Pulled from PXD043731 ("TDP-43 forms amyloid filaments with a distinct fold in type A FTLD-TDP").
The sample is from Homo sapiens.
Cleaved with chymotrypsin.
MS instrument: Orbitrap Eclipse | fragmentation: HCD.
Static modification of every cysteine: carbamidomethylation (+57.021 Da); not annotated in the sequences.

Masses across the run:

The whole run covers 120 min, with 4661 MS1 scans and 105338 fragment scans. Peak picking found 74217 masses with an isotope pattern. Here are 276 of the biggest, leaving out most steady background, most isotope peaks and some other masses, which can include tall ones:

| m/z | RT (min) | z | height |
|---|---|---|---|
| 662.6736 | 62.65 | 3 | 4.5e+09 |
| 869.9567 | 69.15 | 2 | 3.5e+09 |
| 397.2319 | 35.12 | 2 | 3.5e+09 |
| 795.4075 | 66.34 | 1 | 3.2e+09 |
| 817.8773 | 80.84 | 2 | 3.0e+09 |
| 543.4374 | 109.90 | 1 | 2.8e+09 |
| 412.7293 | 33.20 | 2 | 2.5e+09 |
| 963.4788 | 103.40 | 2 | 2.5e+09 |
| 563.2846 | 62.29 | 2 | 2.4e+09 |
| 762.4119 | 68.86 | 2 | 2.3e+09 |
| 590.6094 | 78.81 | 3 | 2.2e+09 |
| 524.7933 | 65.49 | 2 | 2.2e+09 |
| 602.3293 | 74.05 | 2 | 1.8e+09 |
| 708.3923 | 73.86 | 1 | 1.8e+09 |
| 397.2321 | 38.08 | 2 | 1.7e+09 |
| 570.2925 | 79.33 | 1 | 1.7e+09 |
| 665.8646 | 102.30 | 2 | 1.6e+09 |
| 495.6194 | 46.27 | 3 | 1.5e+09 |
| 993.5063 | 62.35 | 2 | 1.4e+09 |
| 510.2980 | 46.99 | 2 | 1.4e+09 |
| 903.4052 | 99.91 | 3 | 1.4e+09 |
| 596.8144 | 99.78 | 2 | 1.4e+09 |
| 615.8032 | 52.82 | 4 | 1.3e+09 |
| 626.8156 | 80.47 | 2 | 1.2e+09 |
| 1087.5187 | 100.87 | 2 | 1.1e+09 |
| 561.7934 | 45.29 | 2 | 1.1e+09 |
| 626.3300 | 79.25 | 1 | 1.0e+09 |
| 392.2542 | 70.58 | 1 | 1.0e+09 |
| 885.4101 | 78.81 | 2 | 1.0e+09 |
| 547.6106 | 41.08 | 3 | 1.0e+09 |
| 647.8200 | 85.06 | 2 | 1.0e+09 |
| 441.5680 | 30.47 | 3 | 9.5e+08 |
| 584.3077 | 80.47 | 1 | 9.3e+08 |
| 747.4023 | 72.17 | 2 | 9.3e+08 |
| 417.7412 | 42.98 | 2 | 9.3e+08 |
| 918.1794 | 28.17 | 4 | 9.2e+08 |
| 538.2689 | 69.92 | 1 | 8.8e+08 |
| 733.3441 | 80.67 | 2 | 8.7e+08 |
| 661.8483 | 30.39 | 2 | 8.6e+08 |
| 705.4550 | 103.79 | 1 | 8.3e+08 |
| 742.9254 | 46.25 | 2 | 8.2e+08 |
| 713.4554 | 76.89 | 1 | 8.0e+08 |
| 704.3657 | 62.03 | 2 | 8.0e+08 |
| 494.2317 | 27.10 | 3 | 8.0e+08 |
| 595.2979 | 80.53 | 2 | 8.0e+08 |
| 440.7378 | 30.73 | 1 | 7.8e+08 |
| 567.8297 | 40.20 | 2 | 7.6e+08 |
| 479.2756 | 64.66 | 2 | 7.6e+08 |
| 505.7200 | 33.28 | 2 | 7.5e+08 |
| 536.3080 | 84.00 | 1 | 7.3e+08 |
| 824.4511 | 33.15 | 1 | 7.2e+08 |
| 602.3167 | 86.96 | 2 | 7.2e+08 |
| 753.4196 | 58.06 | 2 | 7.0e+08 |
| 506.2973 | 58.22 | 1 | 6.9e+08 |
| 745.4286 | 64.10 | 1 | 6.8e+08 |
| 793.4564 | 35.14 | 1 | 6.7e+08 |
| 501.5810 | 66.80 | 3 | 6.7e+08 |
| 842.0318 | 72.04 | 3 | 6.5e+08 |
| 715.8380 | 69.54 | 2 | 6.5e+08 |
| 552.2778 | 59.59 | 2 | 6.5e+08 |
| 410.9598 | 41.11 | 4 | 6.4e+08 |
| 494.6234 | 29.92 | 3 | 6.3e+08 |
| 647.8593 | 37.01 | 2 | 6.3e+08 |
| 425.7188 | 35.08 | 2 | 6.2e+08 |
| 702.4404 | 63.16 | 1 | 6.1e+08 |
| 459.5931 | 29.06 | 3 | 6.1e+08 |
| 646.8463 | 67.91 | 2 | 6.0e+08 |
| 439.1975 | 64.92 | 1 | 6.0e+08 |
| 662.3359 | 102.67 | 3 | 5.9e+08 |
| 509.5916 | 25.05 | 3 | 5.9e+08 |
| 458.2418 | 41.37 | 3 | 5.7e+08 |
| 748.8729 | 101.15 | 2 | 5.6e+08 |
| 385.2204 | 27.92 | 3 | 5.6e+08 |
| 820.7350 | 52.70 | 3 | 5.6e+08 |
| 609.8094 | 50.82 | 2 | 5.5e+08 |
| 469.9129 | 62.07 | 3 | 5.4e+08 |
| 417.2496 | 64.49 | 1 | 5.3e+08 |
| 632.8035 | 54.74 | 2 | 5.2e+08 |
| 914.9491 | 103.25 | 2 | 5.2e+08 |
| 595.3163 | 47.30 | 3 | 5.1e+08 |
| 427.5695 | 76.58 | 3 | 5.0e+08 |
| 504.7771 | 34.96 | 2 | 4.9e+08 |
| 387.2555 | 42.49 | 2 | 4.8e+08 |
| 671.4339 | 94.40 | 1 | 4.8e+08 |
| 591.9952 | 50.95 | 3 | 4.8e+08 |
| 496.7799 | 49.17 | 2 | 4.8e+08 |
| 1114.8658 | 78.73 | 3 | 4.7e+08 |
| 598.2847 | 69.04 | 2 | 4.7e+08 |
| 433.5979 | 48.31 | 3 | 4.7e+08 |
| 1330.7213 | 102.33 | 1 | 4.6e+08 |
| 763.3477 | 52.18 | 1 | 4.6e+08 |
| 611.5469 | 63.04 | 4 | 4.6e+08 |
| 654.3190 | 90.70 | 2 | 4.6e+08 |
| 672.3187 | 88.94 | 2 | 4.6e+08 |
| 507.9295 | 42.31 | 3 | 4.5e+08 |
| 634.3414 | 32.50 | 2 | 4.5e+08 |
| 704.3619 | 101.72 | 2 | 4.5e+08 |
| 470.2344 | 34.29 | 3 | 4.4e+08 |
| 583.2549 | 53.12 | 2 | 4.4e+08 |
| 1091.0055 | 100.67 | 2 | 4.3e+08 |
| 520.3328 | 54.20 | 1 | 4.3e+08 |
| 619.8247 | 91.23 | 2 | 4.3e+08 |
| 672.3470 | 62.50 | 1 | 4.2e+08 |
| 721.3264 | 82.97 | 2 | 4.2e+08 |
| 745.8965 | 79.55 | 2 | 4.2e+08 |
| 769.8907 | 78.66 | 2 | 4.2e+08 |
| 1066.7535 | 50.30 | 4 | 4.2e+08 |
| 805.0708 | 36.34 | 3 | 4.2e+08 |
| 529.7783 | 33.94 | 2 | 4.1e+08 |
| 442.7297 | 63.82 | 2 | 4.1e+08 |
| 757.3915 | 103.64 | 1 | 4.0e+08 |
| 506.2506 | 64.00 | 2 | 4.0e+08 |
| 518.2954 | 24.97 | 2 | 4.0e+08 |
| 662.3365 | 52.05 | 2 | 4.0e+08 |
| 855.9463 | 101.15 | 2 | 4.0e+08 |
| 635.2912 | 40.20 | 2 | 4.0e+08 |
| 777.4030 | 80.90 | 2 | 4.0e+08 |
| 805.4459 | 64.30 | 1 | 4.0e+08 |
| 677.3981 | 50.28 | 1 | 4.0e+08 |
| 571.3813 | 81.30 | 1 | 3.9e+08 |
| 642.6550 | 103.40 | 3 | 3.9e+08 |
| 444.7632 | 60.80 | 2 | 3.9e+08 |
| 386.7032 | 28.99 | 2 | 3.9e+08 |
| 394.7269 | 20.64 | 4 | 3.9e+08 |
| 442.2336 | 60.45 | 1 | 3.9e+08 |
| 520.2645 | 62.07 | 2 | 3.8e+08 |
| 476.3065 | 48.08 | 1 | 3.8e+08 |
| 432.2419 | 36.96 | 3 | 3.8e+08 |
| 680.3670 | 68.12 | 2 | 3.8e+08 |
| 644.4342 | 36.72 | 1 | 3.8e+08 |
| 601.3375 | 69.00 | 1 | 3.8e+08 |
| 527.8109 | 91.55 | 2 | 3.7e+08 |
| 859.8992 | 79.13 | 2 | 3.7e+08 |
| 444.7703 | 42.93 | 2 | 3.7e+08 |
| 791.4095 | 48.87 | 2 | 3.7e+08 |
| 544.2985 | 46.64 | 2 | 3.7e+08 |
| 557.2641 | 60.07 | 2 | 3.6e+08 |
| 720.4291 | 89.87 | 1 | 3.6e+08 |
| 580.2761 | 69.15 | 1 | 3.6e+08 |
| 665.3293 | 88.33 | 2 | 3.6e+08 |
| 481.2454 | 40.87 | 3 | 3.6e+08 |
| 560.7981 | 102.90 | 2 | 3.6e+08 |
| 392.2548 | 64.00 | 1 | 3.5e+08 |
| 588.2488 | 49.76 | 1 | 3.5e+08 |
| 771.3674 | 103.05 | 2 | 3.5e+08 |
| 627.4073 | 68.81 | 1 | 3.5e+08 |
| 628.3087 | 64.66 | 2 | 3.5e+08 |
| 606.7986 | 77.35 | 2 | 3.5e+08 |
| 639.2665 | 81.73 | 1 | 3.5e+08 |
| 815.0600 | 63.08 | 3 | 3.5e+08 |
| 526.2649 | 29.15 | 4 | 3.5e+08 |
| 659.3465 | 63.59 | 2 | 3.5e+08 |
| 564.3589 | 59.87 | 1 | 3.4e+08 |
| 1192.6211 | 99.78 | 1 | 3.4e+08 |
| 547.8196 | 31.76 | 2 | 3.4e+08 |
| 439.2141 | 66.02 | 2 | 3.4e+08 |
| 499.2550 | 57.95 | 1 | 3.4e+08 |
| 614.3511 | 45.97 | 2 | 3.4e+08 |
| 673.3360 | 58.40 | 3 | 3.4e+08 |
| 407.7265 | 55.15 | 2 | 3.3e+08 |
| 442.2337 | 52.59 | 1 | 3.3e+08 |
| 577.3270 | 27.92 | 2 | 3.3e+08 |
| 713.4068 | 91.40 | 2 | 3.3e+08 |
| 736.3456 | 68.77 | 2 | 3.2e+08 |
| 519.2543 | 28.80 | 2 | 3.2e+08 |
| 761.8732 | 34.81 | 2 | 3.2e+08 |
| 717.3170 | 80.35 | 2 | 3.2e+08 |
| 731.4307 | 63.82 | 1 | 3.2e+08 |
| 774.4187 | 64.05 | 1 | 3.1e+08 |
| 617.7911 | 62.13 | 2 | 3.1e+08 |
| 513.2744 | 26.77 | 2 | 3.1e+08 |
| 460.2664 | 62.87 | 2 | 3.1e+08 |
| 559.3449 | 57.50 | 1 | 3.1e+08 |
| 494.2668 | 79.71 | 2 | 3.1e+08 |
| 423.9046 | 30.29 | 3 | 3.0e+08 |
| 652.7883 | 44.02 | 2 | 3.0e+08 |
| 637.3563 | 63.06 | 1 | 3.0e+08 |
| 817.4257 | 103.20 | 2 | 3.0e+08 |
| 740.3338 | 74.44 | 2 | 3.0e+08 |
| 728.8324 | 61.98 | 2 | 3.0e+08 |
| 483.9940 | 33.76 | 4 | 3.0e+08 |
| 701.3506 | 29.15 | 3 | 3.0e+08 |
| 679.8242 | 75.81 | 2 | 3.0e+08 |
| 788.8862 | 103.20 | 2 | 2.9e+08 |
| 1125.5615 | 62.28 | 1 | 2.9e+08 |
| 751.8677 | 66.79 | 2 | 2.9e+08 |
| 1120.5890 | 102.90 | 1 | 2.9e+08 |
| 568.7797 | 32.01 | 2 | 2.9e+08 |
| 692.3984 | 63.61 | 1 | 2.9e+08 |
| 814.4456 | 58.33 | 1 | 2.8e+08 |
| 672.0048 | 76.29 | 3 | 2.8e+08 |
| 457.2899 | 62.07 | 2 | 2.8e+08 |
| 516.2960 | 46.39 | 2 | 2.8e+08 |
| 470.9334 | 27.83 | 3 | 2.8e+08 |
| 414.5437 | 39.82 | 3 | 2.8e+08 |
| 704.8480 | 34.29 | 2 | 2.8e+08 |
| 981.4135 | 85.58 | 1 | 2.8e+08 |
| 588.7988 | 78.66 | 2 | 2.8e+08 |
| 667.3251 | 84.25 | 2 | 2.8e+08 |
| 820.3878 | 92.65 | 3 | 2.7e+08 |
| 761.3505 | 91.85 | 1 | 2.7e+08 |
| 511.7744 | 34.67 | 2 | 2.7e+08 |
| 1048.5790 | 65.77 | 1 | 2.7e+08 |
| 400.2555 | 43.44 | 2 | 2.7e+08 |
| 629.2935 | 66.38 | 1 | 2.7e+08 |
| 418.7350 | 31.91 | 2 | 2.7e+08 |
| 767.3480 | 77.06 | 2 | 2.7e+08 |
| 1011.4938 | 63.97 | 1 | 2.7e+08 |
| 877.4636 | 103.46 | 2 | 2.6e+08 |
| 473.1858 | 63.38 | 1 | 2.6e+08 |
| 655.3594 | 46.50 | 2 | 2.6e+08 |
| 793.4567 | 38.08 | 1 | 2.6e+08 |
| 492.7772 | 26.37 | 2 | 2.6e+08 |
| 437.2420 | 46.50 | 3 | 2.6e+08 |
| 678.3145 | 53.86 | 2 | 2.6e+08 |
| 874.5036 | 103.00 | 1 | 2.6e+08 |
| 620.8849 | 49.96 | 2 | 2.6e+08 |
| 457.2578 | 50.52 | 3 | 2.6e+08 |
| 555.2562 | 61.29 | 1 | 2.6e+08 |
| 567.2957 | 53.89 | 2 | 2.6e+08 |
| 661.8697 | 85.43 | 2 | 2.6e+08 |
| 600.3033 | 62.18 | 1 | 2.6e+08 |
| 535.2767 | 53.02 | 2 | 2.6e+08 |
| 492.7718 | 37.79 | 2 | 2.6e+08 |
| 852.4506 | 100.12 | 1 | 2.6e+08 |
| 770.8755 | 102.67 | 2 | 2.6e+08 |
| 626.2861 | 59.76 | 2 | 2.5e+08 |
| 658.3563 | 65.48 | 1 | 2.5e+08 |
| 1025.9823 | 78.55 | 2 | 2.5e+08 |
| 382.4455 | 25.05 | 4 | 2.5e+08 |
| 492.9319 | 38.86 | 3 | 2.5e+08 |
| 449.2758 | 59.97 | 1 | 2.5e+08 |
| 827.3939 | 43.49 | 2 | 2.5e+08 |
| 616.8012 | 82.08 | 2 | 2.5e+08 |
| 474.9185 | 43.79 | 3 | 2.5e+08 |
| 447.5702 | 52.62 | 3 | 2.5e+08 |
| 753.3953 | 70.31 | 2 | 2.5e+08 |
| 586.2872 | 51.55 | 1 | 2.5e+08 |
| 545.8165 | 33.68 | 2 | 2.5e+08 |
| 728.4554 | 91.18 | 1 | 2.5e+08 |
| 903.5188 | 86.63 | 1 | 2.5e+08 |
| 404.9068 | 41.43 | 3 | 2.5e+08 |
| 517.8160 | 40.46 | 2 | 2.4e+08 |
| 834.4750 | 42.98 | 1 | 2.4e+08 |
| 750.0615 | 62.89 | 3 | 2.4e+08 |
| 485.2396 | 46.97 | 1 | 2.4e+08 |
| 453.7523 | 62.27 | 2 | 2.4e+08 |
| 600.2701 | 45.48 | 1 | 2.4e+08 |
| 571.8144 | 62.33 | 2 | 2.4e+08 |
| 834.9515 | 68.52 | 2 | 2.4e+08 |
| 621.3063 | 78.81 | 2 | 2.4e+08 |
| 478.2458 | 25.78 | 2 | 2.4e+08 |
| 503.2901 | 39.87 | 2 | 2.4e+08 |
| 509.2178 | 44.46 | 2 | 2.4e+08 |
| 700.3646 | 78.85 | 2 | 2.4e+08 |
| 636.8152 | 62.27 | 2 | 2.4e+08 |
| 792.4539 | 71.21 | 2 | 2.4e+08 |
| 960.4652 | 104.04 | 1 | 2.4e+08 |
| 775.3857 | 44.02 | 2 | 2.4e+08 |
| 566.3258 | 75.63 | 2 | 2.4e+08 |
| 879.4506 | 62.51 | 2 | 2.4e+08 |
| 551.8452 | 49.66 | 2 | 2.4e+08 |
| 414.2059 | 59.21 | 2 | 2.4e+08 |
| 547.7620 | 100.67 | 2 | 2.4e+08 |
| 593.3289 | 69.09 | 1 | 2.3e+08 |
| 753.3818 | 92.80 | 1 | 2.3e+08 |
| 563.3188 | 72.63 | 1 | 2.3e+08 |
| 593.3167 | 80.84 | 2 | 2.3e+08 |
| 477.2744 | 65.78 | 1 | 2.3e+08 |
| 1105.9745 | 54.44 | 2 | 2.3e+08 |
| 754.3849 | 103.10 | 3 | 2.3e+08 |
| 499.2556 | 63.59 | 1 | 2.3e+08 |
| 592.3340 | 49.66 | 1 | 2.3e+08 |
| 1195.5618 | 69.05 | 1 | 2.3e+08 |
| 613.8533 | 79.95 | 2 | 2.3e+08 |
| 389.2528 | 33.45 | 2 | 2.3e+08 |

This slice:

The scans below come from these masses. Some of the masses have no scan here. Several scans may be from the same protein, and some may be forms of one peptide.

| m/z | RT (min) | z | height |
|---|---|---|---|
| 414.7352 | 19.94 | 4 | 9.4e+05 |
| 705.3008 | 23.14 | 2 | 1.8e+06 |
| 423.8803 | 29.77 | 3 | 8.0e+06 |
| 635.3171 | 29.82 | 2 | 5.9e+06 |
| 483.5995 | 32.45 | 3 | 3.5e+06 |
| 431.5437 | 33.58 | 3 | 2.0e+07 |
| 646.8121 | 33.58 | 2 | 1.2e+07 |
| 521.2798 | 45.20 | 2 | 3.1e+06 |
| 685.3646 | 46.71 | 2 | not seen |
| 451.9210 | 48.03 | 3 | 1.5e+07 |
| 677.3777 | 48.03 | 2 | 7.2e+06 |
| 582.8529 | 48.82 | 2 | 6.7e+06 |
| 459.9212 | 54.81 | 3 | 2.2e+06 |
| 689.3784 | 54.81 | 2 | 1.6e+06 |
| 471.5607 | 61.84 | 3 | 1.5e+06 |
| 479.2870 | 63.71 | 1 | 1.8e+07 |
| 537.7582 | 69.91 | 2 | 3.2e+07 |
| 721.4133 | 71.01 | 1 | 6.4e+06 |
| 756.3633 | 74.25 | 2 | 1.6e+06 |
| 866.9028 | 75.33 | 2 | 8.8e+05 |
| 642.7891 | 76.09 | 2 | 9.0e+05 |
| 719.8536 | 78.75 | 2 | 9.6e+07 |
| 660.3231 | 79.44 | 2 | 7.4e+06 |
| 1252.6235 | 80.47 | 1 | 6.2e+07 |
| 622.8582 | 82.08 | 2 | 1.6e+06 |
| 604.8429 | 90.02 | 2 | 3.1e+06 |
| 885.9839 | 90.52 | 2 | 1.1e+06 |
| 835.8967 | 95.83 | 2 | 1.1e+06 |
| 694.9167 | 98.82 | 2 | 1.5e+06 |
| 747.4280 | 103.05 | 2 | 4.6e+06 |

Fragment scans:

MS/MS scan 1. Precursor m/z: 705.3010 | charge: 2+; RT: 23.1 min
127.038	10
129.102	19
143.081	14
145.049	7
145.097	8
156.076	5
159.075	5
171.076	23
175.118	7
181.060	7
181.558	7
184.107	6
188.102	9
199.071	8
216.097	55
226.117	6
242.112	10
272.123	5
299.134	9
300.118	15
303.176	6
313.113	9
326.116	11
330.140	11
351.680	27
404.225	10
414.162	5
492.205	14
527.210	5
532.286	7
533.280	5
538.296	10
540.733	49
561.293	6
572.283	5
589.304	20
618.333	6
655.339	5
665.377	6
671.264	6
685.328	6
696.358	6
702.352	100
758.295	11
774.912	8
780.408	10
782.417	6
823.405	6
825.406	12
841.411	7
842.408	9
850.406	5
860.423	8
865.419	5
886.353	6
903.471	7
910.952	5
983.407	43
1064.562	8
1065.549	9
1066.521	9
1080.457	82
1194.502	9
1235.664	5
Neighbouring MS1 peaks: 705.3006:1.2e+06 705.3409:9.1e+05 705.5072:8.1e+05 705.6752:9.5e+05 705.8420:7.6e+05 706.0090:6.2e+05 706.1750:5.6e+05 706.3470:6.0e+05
Ions assigned: y2 326.12; y5 671.26; y6 758.30; y7 886.35; y8 983.41; y8(2+) 492.21; y9 1080.46; y9(2+) 540.73; y10 1194.50; b2 216.10; b3 330.14; b2-NH3 199.07; b3-NH3 313.11; b8-NH3 850.41; a2 188.10; int. PPQSK 538.30
Assignment: SQNPPQSKGCCF (very high)

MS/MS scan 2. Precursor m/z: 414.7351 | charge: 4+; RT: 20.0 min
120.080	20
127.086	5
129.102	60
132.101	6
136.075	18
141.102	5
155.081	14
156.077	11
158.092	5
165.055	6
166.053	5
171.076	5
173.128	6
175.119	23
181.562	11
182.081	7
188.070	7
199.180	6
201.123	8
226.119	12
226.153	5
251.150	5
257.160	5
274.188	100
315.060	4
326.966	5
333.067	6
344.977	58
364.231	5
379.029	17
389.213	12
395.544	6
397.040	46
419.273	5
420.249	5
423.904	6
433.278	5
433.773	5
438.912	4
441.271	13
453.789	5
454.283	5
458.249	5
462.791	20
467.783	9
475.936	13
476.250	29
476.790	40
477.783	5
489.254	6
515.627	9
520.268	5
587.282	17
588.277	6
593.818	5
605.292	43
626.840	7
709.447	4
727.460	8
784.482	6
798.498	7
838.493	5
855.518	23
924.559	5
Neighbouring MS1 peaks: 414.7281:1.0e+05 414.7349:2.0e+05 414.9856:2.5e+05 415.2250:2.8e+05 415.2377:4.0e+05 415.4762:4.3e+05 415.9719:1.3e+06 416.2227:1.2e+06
Ions assigned: y1 175.12; y2 274.19; y3 389.21; y4 476.25; y5 605.29; b6 727.46; b6(2+) 364.23; b8(2+) 441.27; b9(2+) 476.79; y1-NH3 158.09; y2-NH3 257.16; y5-H2O 587.28; b6-H2O 709.45; b9-H2O(2+) 467.78; int. PGA 226.12
Assignment: RKKNLSPGAVESDVR (very high)

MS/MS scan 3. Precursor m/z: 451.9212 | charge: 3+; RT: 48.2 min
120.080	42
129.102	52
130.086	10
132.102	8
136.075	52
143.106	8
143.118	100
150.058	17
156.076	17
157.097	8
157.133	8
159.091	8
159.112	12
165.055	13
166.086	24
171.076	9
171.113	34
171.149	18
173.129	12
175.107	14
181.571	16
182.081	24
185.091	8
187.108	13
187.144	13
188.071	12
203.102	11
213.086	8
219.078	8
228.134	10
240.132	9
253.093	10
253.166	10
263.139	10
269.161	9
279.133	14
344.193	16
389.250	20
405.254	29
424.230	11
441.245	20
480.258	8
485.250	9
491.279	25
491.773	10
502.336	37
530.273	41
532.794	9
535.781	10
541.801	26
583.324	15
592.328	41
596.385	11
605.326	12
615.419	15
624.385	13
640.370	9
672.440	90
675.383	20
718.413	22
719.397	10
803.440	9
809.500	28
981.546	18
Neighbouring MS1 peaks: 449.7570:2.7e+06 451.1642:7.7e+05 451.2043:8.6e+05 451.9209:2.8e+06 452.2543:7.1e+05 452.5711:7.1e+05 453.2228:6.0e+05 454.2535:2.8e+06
Ions assigned: y1 132.10; y3 389.25; y4 502.34; y5 615.42; y6 672.44; y7 809.50; y7(2+) 405.25; y9 981.55; y9(2+) 491.28; y10(2+) 541.80; y11(2+) 592.33; b2 171.11; y10-H2O(2+) 532.79; y11-H2O(2+) 583.32; a2 143.12; int. TT-CO 175.11; int. TT-H2O 185.09; int. TT 203.10; int. DH 253.09
Assignment: AVTTGDHGIIRTL (very high)

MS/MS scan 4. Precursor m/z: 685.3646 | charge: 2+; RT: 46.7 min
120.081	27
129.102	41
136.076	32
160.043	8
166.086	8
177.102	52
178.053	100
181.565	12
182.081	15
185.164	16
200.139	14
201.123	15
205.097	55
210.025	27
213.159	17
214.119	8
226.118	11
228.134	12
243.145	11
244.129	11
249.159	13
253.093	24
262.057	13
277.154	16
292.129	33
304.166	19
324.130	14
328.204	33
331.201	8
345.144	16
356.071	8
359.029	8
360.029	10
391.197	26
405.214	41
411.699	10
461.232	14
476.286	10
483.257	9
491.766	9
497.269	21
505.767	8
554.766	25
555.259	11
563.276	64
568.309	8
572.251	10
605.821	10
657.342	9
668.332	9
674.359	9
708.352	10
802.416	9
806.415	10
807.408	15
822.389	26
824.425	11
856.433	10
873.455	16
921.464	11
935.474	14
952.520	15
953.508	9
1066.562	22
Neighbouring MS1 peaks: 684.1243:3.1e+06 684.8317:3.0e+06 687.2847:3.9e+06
Ions assigned: y4 497.27; y5 568.31; y7 824.43; y8 952.52; y9 1066.56; b2 205.10; b3 304.17; b6 674.36; b7 802.42; b8 873.46; b9(2+) 505.77; b10(2+) 563.28; y7-H2O 806.42; y7-NH3 807.41; b6-NH3 657.34; b8-NH3 856.43; b10-NH3(2+) 554.77; a2 177.10; int. AHD 324.13; F immonium 120.08
Assignment: GFVNKQQAHDLL (very high)

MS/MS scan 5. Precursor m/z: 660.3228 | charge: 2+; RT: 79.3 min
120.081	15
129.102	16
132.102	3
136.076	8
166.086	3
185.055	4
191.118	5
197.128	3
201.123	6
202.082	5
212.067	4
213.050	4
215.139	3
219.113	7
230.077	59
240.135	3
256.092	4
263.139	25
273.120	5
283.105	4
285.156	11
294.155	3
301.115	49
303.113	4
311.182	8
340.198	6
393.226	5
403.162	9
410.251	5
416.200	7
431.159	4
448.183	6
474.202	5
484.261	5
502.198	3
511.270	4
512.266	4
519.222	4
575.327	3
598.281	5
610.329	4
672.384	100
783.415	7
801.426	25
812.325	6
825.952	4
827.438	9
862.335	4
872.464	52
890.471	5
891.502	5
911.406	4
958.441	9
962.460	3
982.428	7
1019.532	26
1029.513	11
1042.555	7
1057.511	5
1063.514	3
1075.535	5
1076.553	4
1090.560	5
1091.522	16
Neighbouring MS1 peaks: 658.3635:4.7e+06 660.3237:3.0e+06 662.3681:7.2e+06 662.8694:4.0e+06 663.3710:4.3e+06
Ions assigned: y1 166.09; y2 263.14; y5 575.33; y6 672.38; y7 801.43; y8 872.46; y9 1019.53; y10 1090.56; b2 230.08; b3 301.12; b4 448.18; b5 519.22; b9 958.44; b10 1057.51; y7-H2O 783.42; b2-H2O 212.07; b2-NH3 213.05; b3-H2O 283.11; b4-NH3 431.16; b5-NH3 502.20; a2 202.08; a3 273.12; a10 1029.51; int. AF-CO 191.12; int. VP 197.13; int. AF 219.11; int. PGR 311.18; int. PGRV 410.25; F immonium 120.08
Assignment: DNAFAEPGRVPF (very high)

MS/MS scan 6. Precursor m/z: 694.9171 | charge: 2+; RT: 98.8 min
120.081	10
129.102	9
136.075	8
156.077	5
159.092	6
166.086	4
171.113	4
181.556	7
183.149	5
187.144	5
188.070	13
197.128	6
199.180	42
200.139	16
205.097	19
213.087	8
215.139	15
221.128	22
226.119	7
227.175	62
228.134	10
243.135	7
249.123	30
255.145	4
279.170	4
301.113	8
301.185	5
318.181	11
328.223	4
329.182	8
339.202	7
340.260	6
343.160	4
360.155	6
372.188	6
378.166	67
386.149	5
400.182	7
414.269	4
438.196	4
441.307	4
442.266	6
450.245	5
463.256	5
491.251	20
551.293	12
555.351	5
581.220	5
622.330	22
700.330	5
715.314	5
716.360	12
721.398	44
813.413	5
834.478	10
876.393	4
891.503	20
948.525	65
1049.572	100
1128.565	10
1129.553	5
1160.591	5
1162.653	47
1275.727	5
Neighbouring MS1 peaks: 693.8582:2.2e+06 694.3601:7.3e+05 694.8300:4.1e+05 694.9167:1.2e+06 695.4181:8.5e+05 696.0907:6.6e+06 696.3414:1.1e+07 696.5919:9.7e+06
Ions assigned: y1 166.09; y4 450.25; y5 551.29; y6 622.33; y7 721.40; y8 834.48; y9 891.50; y10 948.53; y11 1049.57; y12 1162.65; b2 227.18; b3 340.26; b4 441.31; b6 555.35; a2 199.18; int. GI 171.11; int. IT-CO 187.14; int. IT-H2O 197.13; int. IT 215.14; int. GGI 228.13; int. LIT 328.22; int. ITGG 329.18; F immonium 120.08
Assignment: ILITGGIVATAGRF (very high)

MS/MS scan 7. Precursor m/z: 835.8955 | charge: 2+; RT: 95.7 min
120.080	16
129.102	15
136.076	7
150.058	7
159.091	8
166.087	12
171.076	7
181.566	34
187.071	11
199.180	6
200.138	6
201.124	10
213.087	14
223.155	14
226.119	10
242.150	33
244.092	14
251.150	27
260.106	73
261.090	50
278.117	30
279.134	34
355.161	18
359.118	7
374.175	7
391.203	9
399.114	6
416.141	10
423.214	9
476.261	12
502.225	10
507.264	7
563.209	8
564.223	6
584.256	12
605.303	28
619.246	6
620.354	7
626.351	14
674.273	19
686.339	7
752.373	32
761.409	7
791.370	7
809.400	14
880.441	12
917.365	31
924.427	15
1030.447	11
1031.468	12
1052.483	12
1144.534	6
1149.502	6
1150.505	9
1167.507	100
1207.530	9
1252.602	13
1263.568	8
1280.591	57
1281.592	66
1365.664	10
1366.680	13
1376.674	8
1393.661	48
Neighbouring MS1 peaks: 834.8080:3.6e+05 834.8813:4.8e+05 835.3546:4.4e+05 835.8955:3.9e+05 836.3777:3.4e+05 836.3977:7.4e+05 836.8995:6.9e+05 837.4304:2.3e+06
Ions assigned: y1 150.06; y2 278.12; y3 391.20; b2 251.15; b4 476.26; b5 605.30; b6 752.37; b7 809.40; b8 924.43; b9 1052.48; b10 1167.51; b10(2+) 584.26; b11 1280.59; b12 1393.66; y2-H2O 260.11; y2-NH3 261.09; y3-NH3 374.18; b10-H2O 1149.50; b11-NH3 1263.57; a2 223.16; a11 1252.60; int. PQ 226.12; int. LQ 242.15; int. DQ 244.09; int. PQE 355.16; int. DQD 359.12; int. GDQD 416.14; F immonium 120.08; b11 M+1 1281.59
Assignment: HLPQEFGDQDLLQM (moderate); alternatively HLPQEFGDQDILQM (very low)

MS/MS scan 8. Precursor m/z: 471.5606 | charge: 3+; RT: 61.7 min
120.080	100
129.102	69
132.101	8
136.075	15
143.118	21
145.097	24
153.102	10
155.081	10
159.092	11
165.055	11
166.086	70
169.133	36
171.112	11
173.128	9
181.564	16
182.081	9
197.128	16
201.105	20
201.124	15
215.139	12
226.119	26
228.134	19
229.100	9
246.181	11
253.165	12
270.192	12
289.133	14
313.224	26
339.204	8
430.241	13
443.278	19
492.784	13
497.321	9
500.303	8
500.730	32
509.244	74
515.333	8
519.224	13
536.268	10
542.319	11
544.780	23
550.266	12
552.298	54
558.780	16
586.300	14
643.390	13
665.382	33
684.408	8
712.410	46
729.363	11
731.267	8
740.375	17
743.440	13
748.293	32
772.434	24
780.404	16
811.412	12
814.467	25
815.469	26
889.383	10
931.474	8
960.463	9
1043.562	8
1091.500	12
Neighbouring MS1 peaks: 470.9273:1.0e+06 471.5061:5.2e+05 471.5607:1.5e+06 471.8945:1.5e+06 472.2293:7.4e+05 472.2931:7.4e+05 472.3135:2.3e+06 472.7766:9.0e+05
Ions assigned: y1 166.09; y4 552.30; y5 665.38; y6 780.40; b2 289.13; b4 519.22; b6 748.29; b8(2+) 509.24; b9(2+) 558.78; b6-NH3 731.27; b8-NH3(2+) 500.73; b9-NH3(2+) 550.27; int. IRVM 500.30; F immonium 120.08
Assignment: KCTENDIRVMF (very high)

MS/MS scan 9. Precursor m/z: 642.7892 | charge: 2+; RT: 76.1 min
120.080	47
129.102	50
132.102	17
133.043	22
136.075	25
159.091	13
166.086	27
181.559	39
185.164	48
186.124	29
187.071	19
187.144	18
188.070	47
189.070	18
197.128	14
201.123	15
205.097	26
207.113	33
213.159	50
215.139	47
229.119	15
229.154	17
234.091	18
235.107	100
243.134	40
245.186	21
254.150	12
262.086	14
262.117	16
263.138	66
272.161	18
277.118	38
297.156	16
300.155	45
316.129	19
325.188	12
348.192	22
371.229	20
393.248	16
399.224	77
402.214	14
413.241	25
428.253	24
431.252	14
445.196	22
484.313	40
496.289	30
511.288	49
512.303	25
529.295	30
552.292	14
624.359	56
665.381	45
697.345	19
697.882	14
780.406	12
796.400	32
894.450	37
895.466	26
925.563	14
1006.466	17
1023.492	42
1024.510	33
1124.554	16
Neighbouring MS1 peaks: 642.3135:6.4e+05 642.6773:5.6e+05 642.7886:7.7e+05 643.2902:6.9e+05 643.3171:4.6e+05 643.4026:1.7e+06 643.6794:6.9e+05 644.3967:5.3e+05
Compared with scan 8, this peptide measures about 128.10 Da lighter. The peaks in common include that scan's y1, y4, y5 and y6. Shifted by that mass, divided by the ion's charge: that scan's b8(2+) to 445.20 (b7(2+) here).
Ions assigned: y1 166.09; y4 552.29; y5 665.38; y6 780.41; y7 894.45; y8 1023.49; b2 262.09; b7(2+) 445.20; y8-NH3 1006.47; a1 133.04; a2 234.09; F immonium 120.08
Assignment: CTENDIRVMF (very high)

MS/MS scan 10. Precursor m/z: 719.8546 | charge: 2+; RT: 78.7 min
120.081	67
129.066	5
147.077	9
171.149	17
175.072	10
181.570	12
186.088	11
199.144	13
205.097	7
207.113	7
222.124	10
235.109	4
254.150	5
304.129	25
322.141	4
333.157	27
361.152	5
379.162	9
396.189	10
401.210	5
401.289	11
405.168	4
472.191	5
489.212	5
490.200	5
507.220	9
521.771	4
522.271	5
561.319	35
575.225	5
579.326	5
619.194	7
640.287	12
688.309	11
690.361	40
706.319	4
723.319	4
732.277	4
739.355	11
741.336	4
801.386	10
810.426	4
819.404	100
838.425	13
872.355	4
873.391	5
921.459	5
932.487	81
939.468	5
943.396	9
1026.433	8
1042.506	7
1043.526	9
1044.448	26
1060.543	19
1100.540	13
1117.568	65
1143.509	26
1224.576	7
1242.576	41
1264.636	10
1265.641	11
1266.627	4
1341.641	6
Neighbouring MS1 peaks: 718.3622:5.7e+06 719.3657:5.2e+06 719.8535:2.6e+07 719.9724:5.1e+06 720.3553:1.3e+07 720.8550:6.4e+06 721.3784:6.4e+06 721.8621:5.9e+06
Ions assigned: y3 401.29; y4 561.32; y5 690.36; y6 819.40; y7 932.49; y8 1060.54; y9 1117.57; y10 1264.64; b2 175.07; b3 322.14; b4 379.16; b5 507.22; y6-H2O 801.39; y8-NH3 1043.53; y8-H2O(2+) 521.77; y9-NH3 1100.54; b3-H2O 304.13; b4-H2O 361.15; b5-H2O 489.21; a2 147.08; int. GQ 186.09; int. FG 205.10; int. SF-CO 207.11; int. SF 235.11; int. FGQ 333.16; int. EECR 575.23; F immonium 120.08; y8-H2O(2+) M+1 522.27; y10 M+1 1265.64
Assignment: SSFGQIEECRIL (very high)

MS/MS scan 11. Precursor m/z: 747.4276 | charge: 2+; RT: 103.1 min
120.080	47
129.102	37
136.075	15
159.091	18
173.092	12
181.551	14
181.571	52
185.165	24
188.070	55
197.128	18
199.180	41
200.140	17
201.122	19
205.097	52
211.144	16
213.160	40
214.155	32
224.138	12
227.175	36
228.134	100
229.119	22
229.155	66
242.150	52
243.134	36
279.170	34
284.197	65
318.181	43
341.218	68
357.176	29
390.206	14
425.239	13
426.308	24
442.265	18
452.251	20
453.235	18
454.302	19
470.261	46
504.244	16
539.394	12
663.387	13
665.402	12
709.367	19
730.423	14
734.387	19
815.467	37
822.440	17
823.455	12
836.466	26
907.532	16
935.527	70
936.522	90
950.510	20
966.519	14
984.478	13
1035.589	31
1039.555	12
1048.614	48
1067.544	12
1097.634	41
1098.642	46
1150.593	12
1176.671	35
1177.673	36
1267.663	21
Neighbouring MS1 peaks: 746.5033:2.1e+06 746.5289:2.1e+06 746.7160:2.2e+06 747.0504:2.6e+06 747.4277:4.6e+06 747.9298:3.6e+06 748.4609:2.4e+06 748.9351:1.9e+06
Ions assigned: y1 205.10; y2 318.18; y8 966.52; y11 1267.66; b2 227.18; b6 665.40; b8 836.47; b9 935.53; b10 1048.61; b11 1176.67; a2 199.18; a9 907.53; int. VIQ 341.22; int. VIQL 454.30; W immonium 159.09; b11 M+1 1177.67
Assignment: ILTSLHNGVIQLW (very high)

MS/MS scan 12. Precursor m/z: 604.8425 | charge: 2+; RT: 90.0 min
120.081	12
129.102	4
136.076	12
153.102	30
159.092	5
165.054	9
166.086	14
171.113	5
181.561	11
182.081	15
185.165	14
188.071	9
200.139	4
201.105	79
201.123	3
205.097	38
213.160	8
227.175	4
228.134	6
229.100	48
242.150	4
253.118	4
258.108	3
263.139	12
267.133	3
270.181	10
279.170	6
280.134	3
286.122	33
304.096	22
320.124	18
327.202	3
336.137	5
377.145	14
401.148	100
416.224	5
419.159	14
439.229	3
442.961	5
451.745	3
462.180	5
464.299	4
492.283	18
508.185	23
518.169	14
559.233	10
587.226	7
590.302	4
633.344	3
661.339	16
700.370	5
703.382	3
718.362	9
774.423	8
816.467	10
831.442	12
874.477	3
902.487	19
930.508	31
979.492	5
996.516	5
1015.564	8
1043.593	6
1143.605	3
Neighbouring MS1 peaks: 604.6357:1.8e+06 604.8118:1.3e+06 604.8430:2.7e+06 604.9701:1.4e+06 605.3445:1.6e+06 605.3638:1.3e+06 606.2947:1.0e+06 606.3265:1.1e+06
Ions assigned: y1 166.09; y2 279.17; y9 996.52; b2 213.16; b5 492.28; b7 703.38; b8 816.47; b9 930.51; b10 1043.59; y6-NH3 700.37; y9-NH3 979.49; a2 185.17; F immonium 120.08
Assignment: VLAAHPNLNLF (very high)

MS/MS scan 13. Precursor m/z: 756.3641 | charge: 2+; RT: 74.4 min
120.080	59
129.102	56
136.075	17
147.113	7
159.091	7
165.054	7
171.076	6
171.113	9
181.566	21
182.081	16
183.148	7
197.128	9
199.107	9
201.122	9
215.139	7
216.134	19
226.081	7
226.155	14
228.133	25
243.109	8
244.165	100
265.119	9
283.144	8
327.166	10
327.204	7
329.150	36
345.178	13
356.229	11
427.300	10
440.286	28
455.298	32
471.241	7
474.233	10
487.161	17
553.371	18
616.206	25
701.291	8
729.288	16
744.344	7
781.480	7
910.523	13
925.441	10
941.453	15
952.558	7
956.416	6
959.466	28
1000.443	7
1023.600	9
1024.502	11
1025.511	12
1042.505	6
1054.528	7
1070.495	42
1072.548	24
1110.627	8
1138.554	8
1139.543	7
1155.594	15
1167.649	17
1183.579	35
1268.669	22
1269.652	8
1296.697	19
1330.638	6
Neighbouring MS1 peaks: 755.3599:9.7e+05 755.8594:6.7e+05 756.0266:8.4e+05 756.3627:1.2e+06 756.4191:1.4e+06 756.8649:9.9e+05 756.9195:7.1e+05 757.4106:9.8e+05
Ions assigned: y1 182.08; y2 329.15; b3 356.23; b4 455.30; b8 941.45; b9 1070.50; b10 1183.58; b11 1330.64; a4 427.30; a9 1042.51; int. VQV 327.20; int. PNCD 487.16; int. PNCDE 616.21; int. PNCDEI 729.29; F immonium 120.08; Y immonium 136.08
Assignment: KVQVPNCDEIFY (very high)

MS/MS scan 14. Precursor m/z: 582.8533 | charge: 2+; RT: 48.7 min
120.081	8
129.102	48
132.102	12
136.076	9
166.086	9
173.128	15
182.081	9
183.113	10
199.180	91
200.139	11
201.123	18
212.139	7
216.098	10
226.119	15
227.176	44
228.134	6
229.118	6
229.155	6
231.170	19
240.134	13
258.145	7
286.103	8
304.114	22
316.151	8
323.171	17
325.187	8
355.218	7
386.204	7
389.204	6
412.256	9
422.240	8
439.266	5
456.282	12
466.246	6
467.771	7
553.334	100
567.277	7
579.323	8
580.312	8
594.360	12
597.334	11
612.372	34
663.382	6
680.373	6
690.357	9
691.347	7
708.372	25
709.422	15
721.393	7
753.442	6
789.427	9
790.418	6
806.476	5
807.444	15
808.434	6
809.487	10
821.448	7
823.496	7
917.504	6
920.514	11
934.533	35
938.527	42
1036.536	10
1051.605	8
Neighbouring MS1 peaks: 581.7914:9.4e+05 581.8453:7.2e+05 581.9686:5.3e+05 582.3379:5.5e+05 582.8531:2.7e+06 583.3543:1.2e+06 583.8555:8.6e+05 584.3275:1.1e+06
Ions assigned: y1 132.10; y2 231.17; y4 456.28; y5 553.33; y7 809.49; y8 938.53; y9 1051.61; b2 227.18; b5 612.37; b6 709.42; b6(2+) 355.22; b7 806.48; b8 934.53; b8(2+) 467.77; y8-H2O 920.51; b5-H2O 594.36; b8-NH3 917.50; a2 199.18; int. QV-CO 200.14; int. QP 226.12; int. QV 228.13; int. EK-H2O 240.13; int. EK 258.15; int. QPP 323.17; int. PQV 325.19; int. EKQ 386.20; int. PPQV 422.24
Assignment: IIEKQPPQVL (very high)

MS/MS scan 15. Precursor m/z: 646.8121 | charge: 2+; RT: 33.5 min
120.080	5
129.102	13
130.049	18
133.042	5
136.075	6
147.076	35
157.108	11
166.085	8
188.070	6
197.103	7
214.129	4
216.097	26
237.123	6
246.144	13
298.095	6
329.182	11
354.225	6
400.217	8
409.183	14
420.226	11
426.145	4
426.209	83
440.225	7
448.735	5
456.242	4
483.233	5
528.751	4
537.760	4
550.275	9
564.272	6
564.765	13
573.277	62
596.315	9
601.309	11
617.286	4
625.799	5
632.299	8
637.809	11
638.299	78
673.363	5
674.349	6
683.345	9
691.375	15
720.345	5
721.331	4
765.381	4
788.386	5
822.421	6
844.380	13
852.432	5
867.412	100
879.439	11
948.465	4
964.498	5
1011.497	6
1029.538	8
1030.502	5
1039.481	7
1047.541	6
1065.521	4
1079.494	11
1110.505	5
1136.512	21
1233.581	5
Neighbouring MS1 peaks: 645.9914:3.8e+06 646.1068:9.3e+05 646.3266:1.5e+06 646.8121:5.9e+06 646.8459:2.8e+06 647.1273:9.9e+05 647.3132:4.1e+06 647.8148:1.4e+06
Ions assigned: y1 166.09; y2 237.12; y8 867.41; y10 1079.49; y11 1136.51; b2 214.13; b4 426.21; b5 483.23; b6 596.32; b7 683.35; b8(2+) 420.23; b9(2+) 448.74; b10(2+) 528.75; b11(2+) 564.27; b2-NH3 197.10; b4-NH3 409.18; b8-NH3 822.42; b9-NH3 879.44; b9-NH3(2+) 440.23; b10-NH3 1039.48; b11-NH3 1110.51; p-H2O(2+) 637.81; p-NH3(2+) 638.30; F immonium 120.08; C(cam) immonium 133.04
Assignment: RGPDGLSRGCAF (very high)

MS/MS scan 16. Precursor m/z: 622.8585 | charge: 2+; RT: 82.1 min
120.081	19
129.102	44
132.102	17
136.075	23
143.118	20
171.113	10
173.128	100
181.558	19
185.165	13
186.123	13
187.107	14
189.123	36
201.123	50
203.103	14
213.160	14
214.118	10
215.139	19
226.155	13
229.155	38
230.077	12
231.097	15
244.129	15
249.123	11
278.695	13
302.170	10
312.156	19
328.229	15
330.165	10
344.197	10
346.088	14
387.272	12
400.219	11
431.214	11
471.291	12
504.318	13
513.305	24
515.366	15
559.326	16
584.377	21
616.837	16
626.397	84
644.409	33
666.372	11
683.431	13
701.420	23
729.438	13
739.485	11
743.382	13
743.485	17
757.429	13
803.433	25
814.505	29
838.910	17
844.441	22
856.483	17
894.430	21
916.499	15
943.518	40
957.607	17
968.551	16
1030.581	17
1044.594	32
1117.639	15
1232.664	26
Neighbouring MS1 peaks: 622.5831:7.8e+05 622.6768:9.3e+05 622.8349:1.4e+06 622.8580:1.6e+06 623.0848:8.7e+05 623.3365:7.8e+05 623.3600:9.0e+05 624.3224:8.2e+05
Ions assigned: y1 132.10; y2 189.12; y7 701.42; y8 814.51; y10 1044.59; b2 201.12; b3 302.17; b4 431.21; b8 844.44; b9 943.52; y2-H2O 171.11; a2 173.13; int. VTE-H2O 312.16; int. VTE 330.17; int. GKDV 400.22
Assignment: TVTEIGKDVIGL (very high)

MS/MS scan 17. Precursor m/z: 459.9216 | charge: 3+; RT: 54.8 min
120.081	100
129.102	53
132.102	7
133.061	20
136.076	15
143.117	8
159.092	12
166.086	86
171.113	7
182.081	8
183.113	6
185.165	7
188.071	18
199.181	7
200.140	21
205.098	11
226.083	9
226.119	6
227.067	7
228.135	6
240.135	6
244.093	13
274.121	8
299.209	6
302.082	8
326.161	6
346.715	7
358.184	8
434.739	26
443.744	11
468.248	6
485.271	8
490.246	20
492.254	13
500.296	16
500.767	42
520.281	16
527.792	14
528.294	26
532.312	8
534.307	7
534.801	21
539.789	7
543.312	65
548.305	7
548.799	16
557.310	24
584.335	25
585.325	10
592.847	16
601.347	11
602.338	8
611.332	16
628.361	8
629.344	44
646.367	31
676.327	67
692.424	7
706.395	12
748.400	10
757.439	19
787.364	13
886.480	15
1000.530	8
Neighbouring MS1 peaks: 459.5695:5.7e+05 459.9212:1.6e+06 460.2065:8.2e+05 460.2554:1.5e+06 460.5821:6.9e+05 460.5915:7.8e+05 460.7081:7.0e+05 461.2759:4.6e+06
Ions assigned: y1 166.09; b3 358.18; b5 528.29; b6 629.34; b7 757.44; b8 886.48; b8(2+) 443.74; b9 1000.53; b9(2+) 500.77; b10(2+) 557.31; b6-H2O 611.33; b8-H2O(2+) 434.74; b9-NH3(2+) 492.25; b10-H2O(2+) 548.31; b10-NH3(2+) 548.80; a5 500.30; a6 601.35; int. GL-CO 143.12; int. GL 171.11; int. NL-CO 200.14; int. EN-H2O 226.08; int. NL 228.14; int. EN 244.09; F immonium 120.08
Assignment: SNRGLTKENLVF (very high)

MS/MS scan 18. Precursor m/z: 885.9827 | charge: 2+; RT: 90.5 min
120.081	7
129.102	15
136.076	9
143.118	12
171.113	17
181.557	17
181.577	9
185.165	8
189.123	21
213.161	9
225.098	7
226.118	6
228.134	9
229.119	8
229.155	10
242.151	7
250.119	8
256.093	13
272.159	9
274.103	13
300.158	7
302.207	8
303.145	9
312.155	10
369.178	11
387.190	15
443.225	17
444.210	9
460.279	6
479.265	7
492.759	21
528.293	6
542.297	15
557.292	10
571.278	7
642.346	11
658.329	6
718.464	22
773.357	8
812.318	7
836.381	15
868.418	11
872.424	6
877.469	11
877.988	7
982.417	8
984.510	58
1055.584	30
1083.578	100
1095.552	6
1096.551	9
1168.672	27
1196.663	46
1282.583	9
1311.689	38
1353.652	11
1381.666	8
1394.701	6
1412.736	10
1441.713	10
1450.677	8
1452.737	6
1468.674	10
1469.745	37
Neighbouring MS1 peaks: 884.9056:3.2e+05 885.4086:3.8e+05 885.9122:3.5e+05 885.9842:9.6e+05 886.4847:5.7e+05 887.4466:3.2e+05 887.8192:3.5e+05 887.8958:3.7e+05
Ions assigned: y2 189.12; y3 302.21; y5 460.28; b2 213.16; b8(2+) 443.23; b9 984.51; b9(2+) 492.76; b10 1083.58; b10(2+) 542.30; b11 1196.66; b12 1311.69; b13 1412.74; b14 1469.75; y2-H2O 171.11; y6-H2O 557.29; b8-NH3 868.42; b14-NH3 1452.74; a2 185.17; a10 1055.58; a11 1168.67; p-NH3(2+) 877.47; int. GLG 228.13; int. ID 229.12; int. GSE-H2O 256.09; int. TGL 272.16; int. GSE 274.10; int. IDTG 387.19
Assignment: LVRGSEQDVVIDTGLGL (very high)

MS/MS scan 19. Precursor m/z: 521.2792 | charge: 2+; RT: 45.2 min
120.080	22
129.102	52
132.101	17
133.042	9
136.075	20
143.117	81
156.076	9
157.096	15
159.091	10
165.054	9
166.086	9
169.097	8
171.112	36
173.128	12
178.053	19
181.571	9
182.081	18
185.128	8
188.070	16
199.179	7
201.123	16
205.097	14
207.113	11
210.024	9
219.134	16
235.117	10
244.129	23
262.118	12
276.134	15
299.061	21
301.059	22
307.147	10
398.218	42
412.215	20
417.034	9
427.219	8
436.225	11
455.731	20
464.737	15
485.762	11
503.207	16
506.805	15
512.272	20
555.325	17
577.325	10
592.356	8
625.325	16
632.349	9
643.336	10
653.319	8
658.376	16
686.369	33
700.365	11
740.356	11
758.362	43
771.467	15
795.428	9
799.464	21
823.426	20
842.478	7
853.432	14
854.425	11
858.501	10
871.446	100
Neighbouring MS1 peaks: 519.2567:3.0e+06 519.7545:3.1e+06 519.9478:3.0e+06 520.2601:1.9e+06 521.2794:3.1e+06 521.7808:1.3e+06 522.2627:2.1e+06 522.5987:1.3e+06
Ions assigned: y1 132.10; y2 219.13; y5 643.34; y6 758.36; y7 871.45; y7(2+) 436.23; y8(2+) 485.76; b2 171.11; b5 555.33; b6 686.37; b7 823.43; b7(2+) 412.22; b8(2+) 455.73; y2-H2O 201.12; y4-H2O(2+) 235.12; y5-H2O 625.33; y6-H2O 740.36; y7-H2O 853.43; y7-NH3 854.43; y7-H2O(2+) 427.22; a2 143.12; a7 795.43; p-H2O(2+) 512.27
Assignment: AVLDRMHSL (very high)

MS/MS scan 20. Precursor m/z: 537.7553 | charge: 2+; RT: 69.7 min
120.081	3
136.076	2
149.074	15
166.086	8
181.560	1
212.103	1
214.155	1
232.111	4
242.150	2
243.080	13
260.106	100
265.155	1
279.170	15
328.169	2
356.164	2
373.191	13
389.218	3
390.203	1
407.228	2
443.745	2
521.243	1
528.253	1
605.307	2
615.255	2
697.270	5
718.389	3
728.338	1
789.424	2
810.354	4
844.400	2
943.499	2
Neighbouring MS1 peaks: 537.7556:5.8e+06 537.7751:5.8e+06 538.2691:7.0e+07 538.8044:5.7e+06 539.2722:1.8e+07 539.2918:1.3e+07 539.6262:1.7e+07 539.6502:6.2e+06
Ions assigned: y1 166.09; y2 265.16; b8 697.27; b9 810.35; F immonium 120.08
Assignment: AAGHDGGMIVF (high)

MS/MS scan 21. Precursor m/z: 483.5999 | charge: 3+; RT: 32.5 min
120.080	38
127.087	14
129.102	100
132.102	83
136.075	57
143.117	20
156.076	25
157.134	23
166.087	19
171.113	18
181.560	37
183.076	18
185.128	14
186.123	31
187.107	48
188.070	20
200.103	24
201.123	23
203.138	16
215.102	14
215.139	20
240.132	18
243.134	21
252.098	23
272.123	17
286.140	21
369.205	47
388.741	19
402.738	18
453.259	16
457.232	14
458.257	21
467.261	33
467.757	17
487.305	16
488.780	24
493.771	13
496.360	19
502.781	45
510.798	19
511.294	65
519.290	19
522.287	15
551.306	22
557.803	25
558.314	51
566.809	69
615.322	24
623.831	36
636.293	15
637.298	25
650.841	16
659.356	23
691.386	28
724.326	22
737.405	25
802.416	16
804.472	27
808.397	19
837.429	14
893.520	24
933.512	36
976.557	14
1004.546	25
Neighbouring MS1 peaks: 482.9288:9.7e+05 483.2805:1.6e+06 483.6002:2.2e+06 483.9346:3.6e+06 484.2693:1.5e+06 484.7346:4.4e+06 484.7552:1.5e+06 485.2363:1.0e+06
Ions assigned: y1 132.10; y2 203.14; b6 691.39; b7 804.47; b7(2+) 402.74; b8 933.51; b8(2+) 467.26; b9 1004.55; b9(2+) 502.78; b10(2+) 566.81; b11(2+) 623.83; b12(2+) 659.36; y2-H2O 185.13; b8-H2O(2+) 458.26; b9-H2O(2+) 493.77; b10-H2O(2+) 557.80; b11-NH3(2+) 615.32; b12-NH3(2+) 650.84; a9 976.56; Y immonium 136.08
Assignment: YTRKAALEAQNAL (very high)

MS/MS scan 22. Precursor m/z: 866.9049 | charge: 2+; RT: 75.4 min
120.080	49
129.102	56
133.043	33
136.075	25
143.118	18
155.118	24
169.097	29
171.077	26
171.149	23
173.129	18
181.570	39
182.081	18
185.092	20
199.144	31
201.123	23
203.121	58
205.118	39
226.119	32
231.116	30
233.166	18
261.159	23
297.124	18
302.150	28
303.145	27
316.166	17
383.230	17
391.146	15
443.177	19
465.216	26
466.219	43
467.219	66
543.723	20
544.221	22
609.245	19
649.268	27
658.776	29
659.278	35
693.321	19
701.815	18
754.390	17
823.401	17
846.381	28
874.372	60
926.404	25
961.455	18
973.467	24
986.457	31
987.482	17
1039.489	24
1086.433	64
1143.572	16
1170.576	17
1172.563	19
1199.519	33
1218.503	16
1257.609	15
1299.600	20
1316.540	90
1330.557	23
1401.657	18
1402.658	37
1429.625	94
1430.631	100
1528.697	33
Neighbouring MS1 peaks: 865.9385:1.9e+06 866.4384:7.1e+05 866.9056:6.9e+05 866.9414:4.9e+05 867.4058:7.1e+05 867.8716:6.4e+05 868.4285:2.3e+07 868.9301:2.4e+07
Ions assigned: y2 205.12; y10 1143.57; b2 231.12; b3 391.15; b7 874.37; b11 1316.54; b11(2+) 658.78; b12 1429.63; b13 1528.70; a2 203.12; a7 846.38; int. PTED 443.18; F immonium 120.08; C(cam) immonium 133.04; b11(2+) M+1 659.28; b12 M+1 1430.63
Assignment: VMCAQFHPTEDLVVS (very high)

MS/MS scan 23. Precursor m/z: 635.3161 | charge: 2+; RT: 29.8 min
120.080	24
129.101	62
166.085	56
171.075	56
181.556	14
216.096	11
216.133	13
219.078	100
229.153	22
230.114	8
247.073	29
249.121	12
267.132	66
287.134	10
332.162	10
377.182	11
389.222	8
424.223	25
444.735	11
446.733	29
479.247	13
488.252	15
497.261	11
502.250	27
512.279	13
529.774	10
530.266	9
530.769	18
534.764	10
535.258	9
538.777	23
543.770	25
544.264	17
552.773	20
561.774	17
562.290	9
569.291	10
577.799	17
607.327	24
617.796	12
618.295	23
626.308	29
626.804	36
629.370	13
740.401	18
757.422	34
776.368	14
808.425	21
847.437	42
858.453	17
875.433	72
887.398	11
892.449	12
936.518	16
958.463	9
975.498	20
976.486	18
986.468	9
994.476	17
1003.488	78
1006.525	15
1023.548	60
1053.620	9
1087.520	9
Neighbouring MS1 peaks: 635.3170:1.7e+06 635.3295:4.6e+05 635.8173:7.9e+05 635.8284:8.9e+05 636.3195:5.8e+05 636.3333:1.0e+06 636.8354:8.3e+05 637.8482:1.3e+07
Ions assigned: y1 166.09; y2 267.13; y7 808.43; y8 936.52; y9 1023.55; y9(2+) 512.28; y10(2+) 577.80; b2 247.07; b5 618.30; b7 776.37; b8 875.43; b9 1003.49; b9(2+) 502.25; b10(2+) 552.77; y2-H2O 249.12; y3-H2O 377.18; y9-NH3 1006.53; y10-NH3(2+) 569.29; b9-NH3 986.47; b10-NH3 1087.52; b10-H2O(2+) 543.77; b10-NH3(2+) 544.26; a2 219.08; a8 847.44; a9 975.50; p-H2O(2+) 626.31; p-NH3(2+) 626.80; int. SK 216.13; int. QT 230.11; F immonium 120.08
Assignment: DMSKRTGVQTF (very high)

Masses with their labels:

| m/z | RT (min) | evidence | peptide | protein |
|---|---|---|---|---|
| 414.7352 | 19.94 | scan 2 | RKKNLSPGAVESDVR | COPA |
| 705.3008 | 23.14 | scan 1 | SQNPPQSKGCCF | CELF1 (or a close relative) |
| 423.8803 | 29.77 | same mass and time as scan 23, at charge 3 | DMSKRTGVQTF | COPA |
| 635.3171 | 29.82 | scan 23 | DMSKRTGVQTF | COPA |
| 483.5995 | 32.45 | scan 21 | YTRKAALEAQNAL | CELF1 (or a close relative) |
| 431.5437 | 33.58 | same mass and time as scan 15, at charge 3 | RGPDGLSRGCAF | CELF1 (or a close relative) |
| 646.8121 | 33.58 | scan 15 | RGPDGLSRGCAF | CELF1 (or a close relative) |
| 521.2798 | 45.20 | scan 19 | AVLDRMHSL | COPA |
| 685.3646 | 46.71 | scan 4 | GFVNKQQAHDLL | STAT5B (or a close relative) |
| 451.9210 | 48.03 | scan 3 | AVTTGDHGIIRTL | COPA |
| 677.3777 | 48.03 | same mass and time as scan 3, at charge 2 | AVTTGDHGIIRTL | COPA |
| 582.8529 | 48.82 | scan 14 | IIEKQPPQVL | STAT5B (or a close relative) |
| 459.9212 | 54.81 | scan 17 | SNRGLTKENLVF | STAT5B (or a close relative) |
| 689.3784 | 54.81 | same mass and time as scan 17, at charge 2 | SNRGLTKENLVF | STAT5B (or a close relative) |
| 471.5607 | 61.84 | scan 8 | KCTENDIRVMF | CELF1 |
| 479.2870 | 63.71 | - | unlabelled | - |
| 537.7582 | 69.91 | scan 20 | AAGHDGGMIVF | COPA |
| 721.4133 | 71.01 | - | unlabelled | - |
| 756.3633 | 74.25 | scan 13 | KVQVPNCDEIFY | COPA |
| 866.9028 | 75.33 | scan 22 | VMCAQFHPTEDLVVS | COPA |
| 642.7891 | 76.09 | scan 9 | CTENDIRVMF | CELF1 |
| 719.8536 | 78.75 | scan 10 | SSFGQIEECRIL | CELF1 |
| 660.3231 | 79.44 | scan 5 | DNAFAEPGRVPF | STAT5B (or a close relative) |
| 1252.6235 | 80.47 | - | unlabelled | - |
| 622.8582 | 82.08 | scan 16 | TVTEIGKDVIGL | COPA |
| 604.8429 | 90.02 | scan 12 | VLAAHPNLNLF | COPA |
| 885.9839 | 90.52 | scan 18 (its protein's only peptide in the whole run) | LVRGSEQDVVIDTGLGL | MBLAC2 (rests on one peptide) |
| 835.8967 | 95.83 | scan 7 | HLPQEFGDQDLLQM (I or L uncertain) | CELF1 (or a close relative) |
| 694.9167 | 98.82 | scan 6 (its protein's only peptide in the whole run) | ILITGGIVATAGRF | CYBA (rests on one peptide) |
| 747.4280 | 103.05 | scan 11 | ILTSLHNGVIQLW | COPA |

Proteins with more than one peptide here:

- Scans 1, 7, 8, 9, 10, 15 and 21: 7 peptides of CUGBP Elav-like family member 1 (CELF1, Q92879). These scans cover residues 52-63, 67-79, 118-152 and 407-420 of its 486 residues. 4 of the peptides could also come from a close relative.
- Scans 2, 3, 11, 12, 13, 16, 19, 20, 22 and 23: 10 peptides of Coatomer subunit alpha (COPA, P53621). These scans cover residues 24-36, 138-152, 168-182, 277-287, 296-317, 427-435, 447-458, 552-564 and 1205-1216 of its 1224 residues.
- Scans 4, 5, 14 and 17: 4 peptides of Signal transducer and activator of transcription 5B (STAT5B, P51692). These scans cover residues 333-342, 485-496, 521-532 and 596-607 of its 787 residues. Each could also come from a close relative.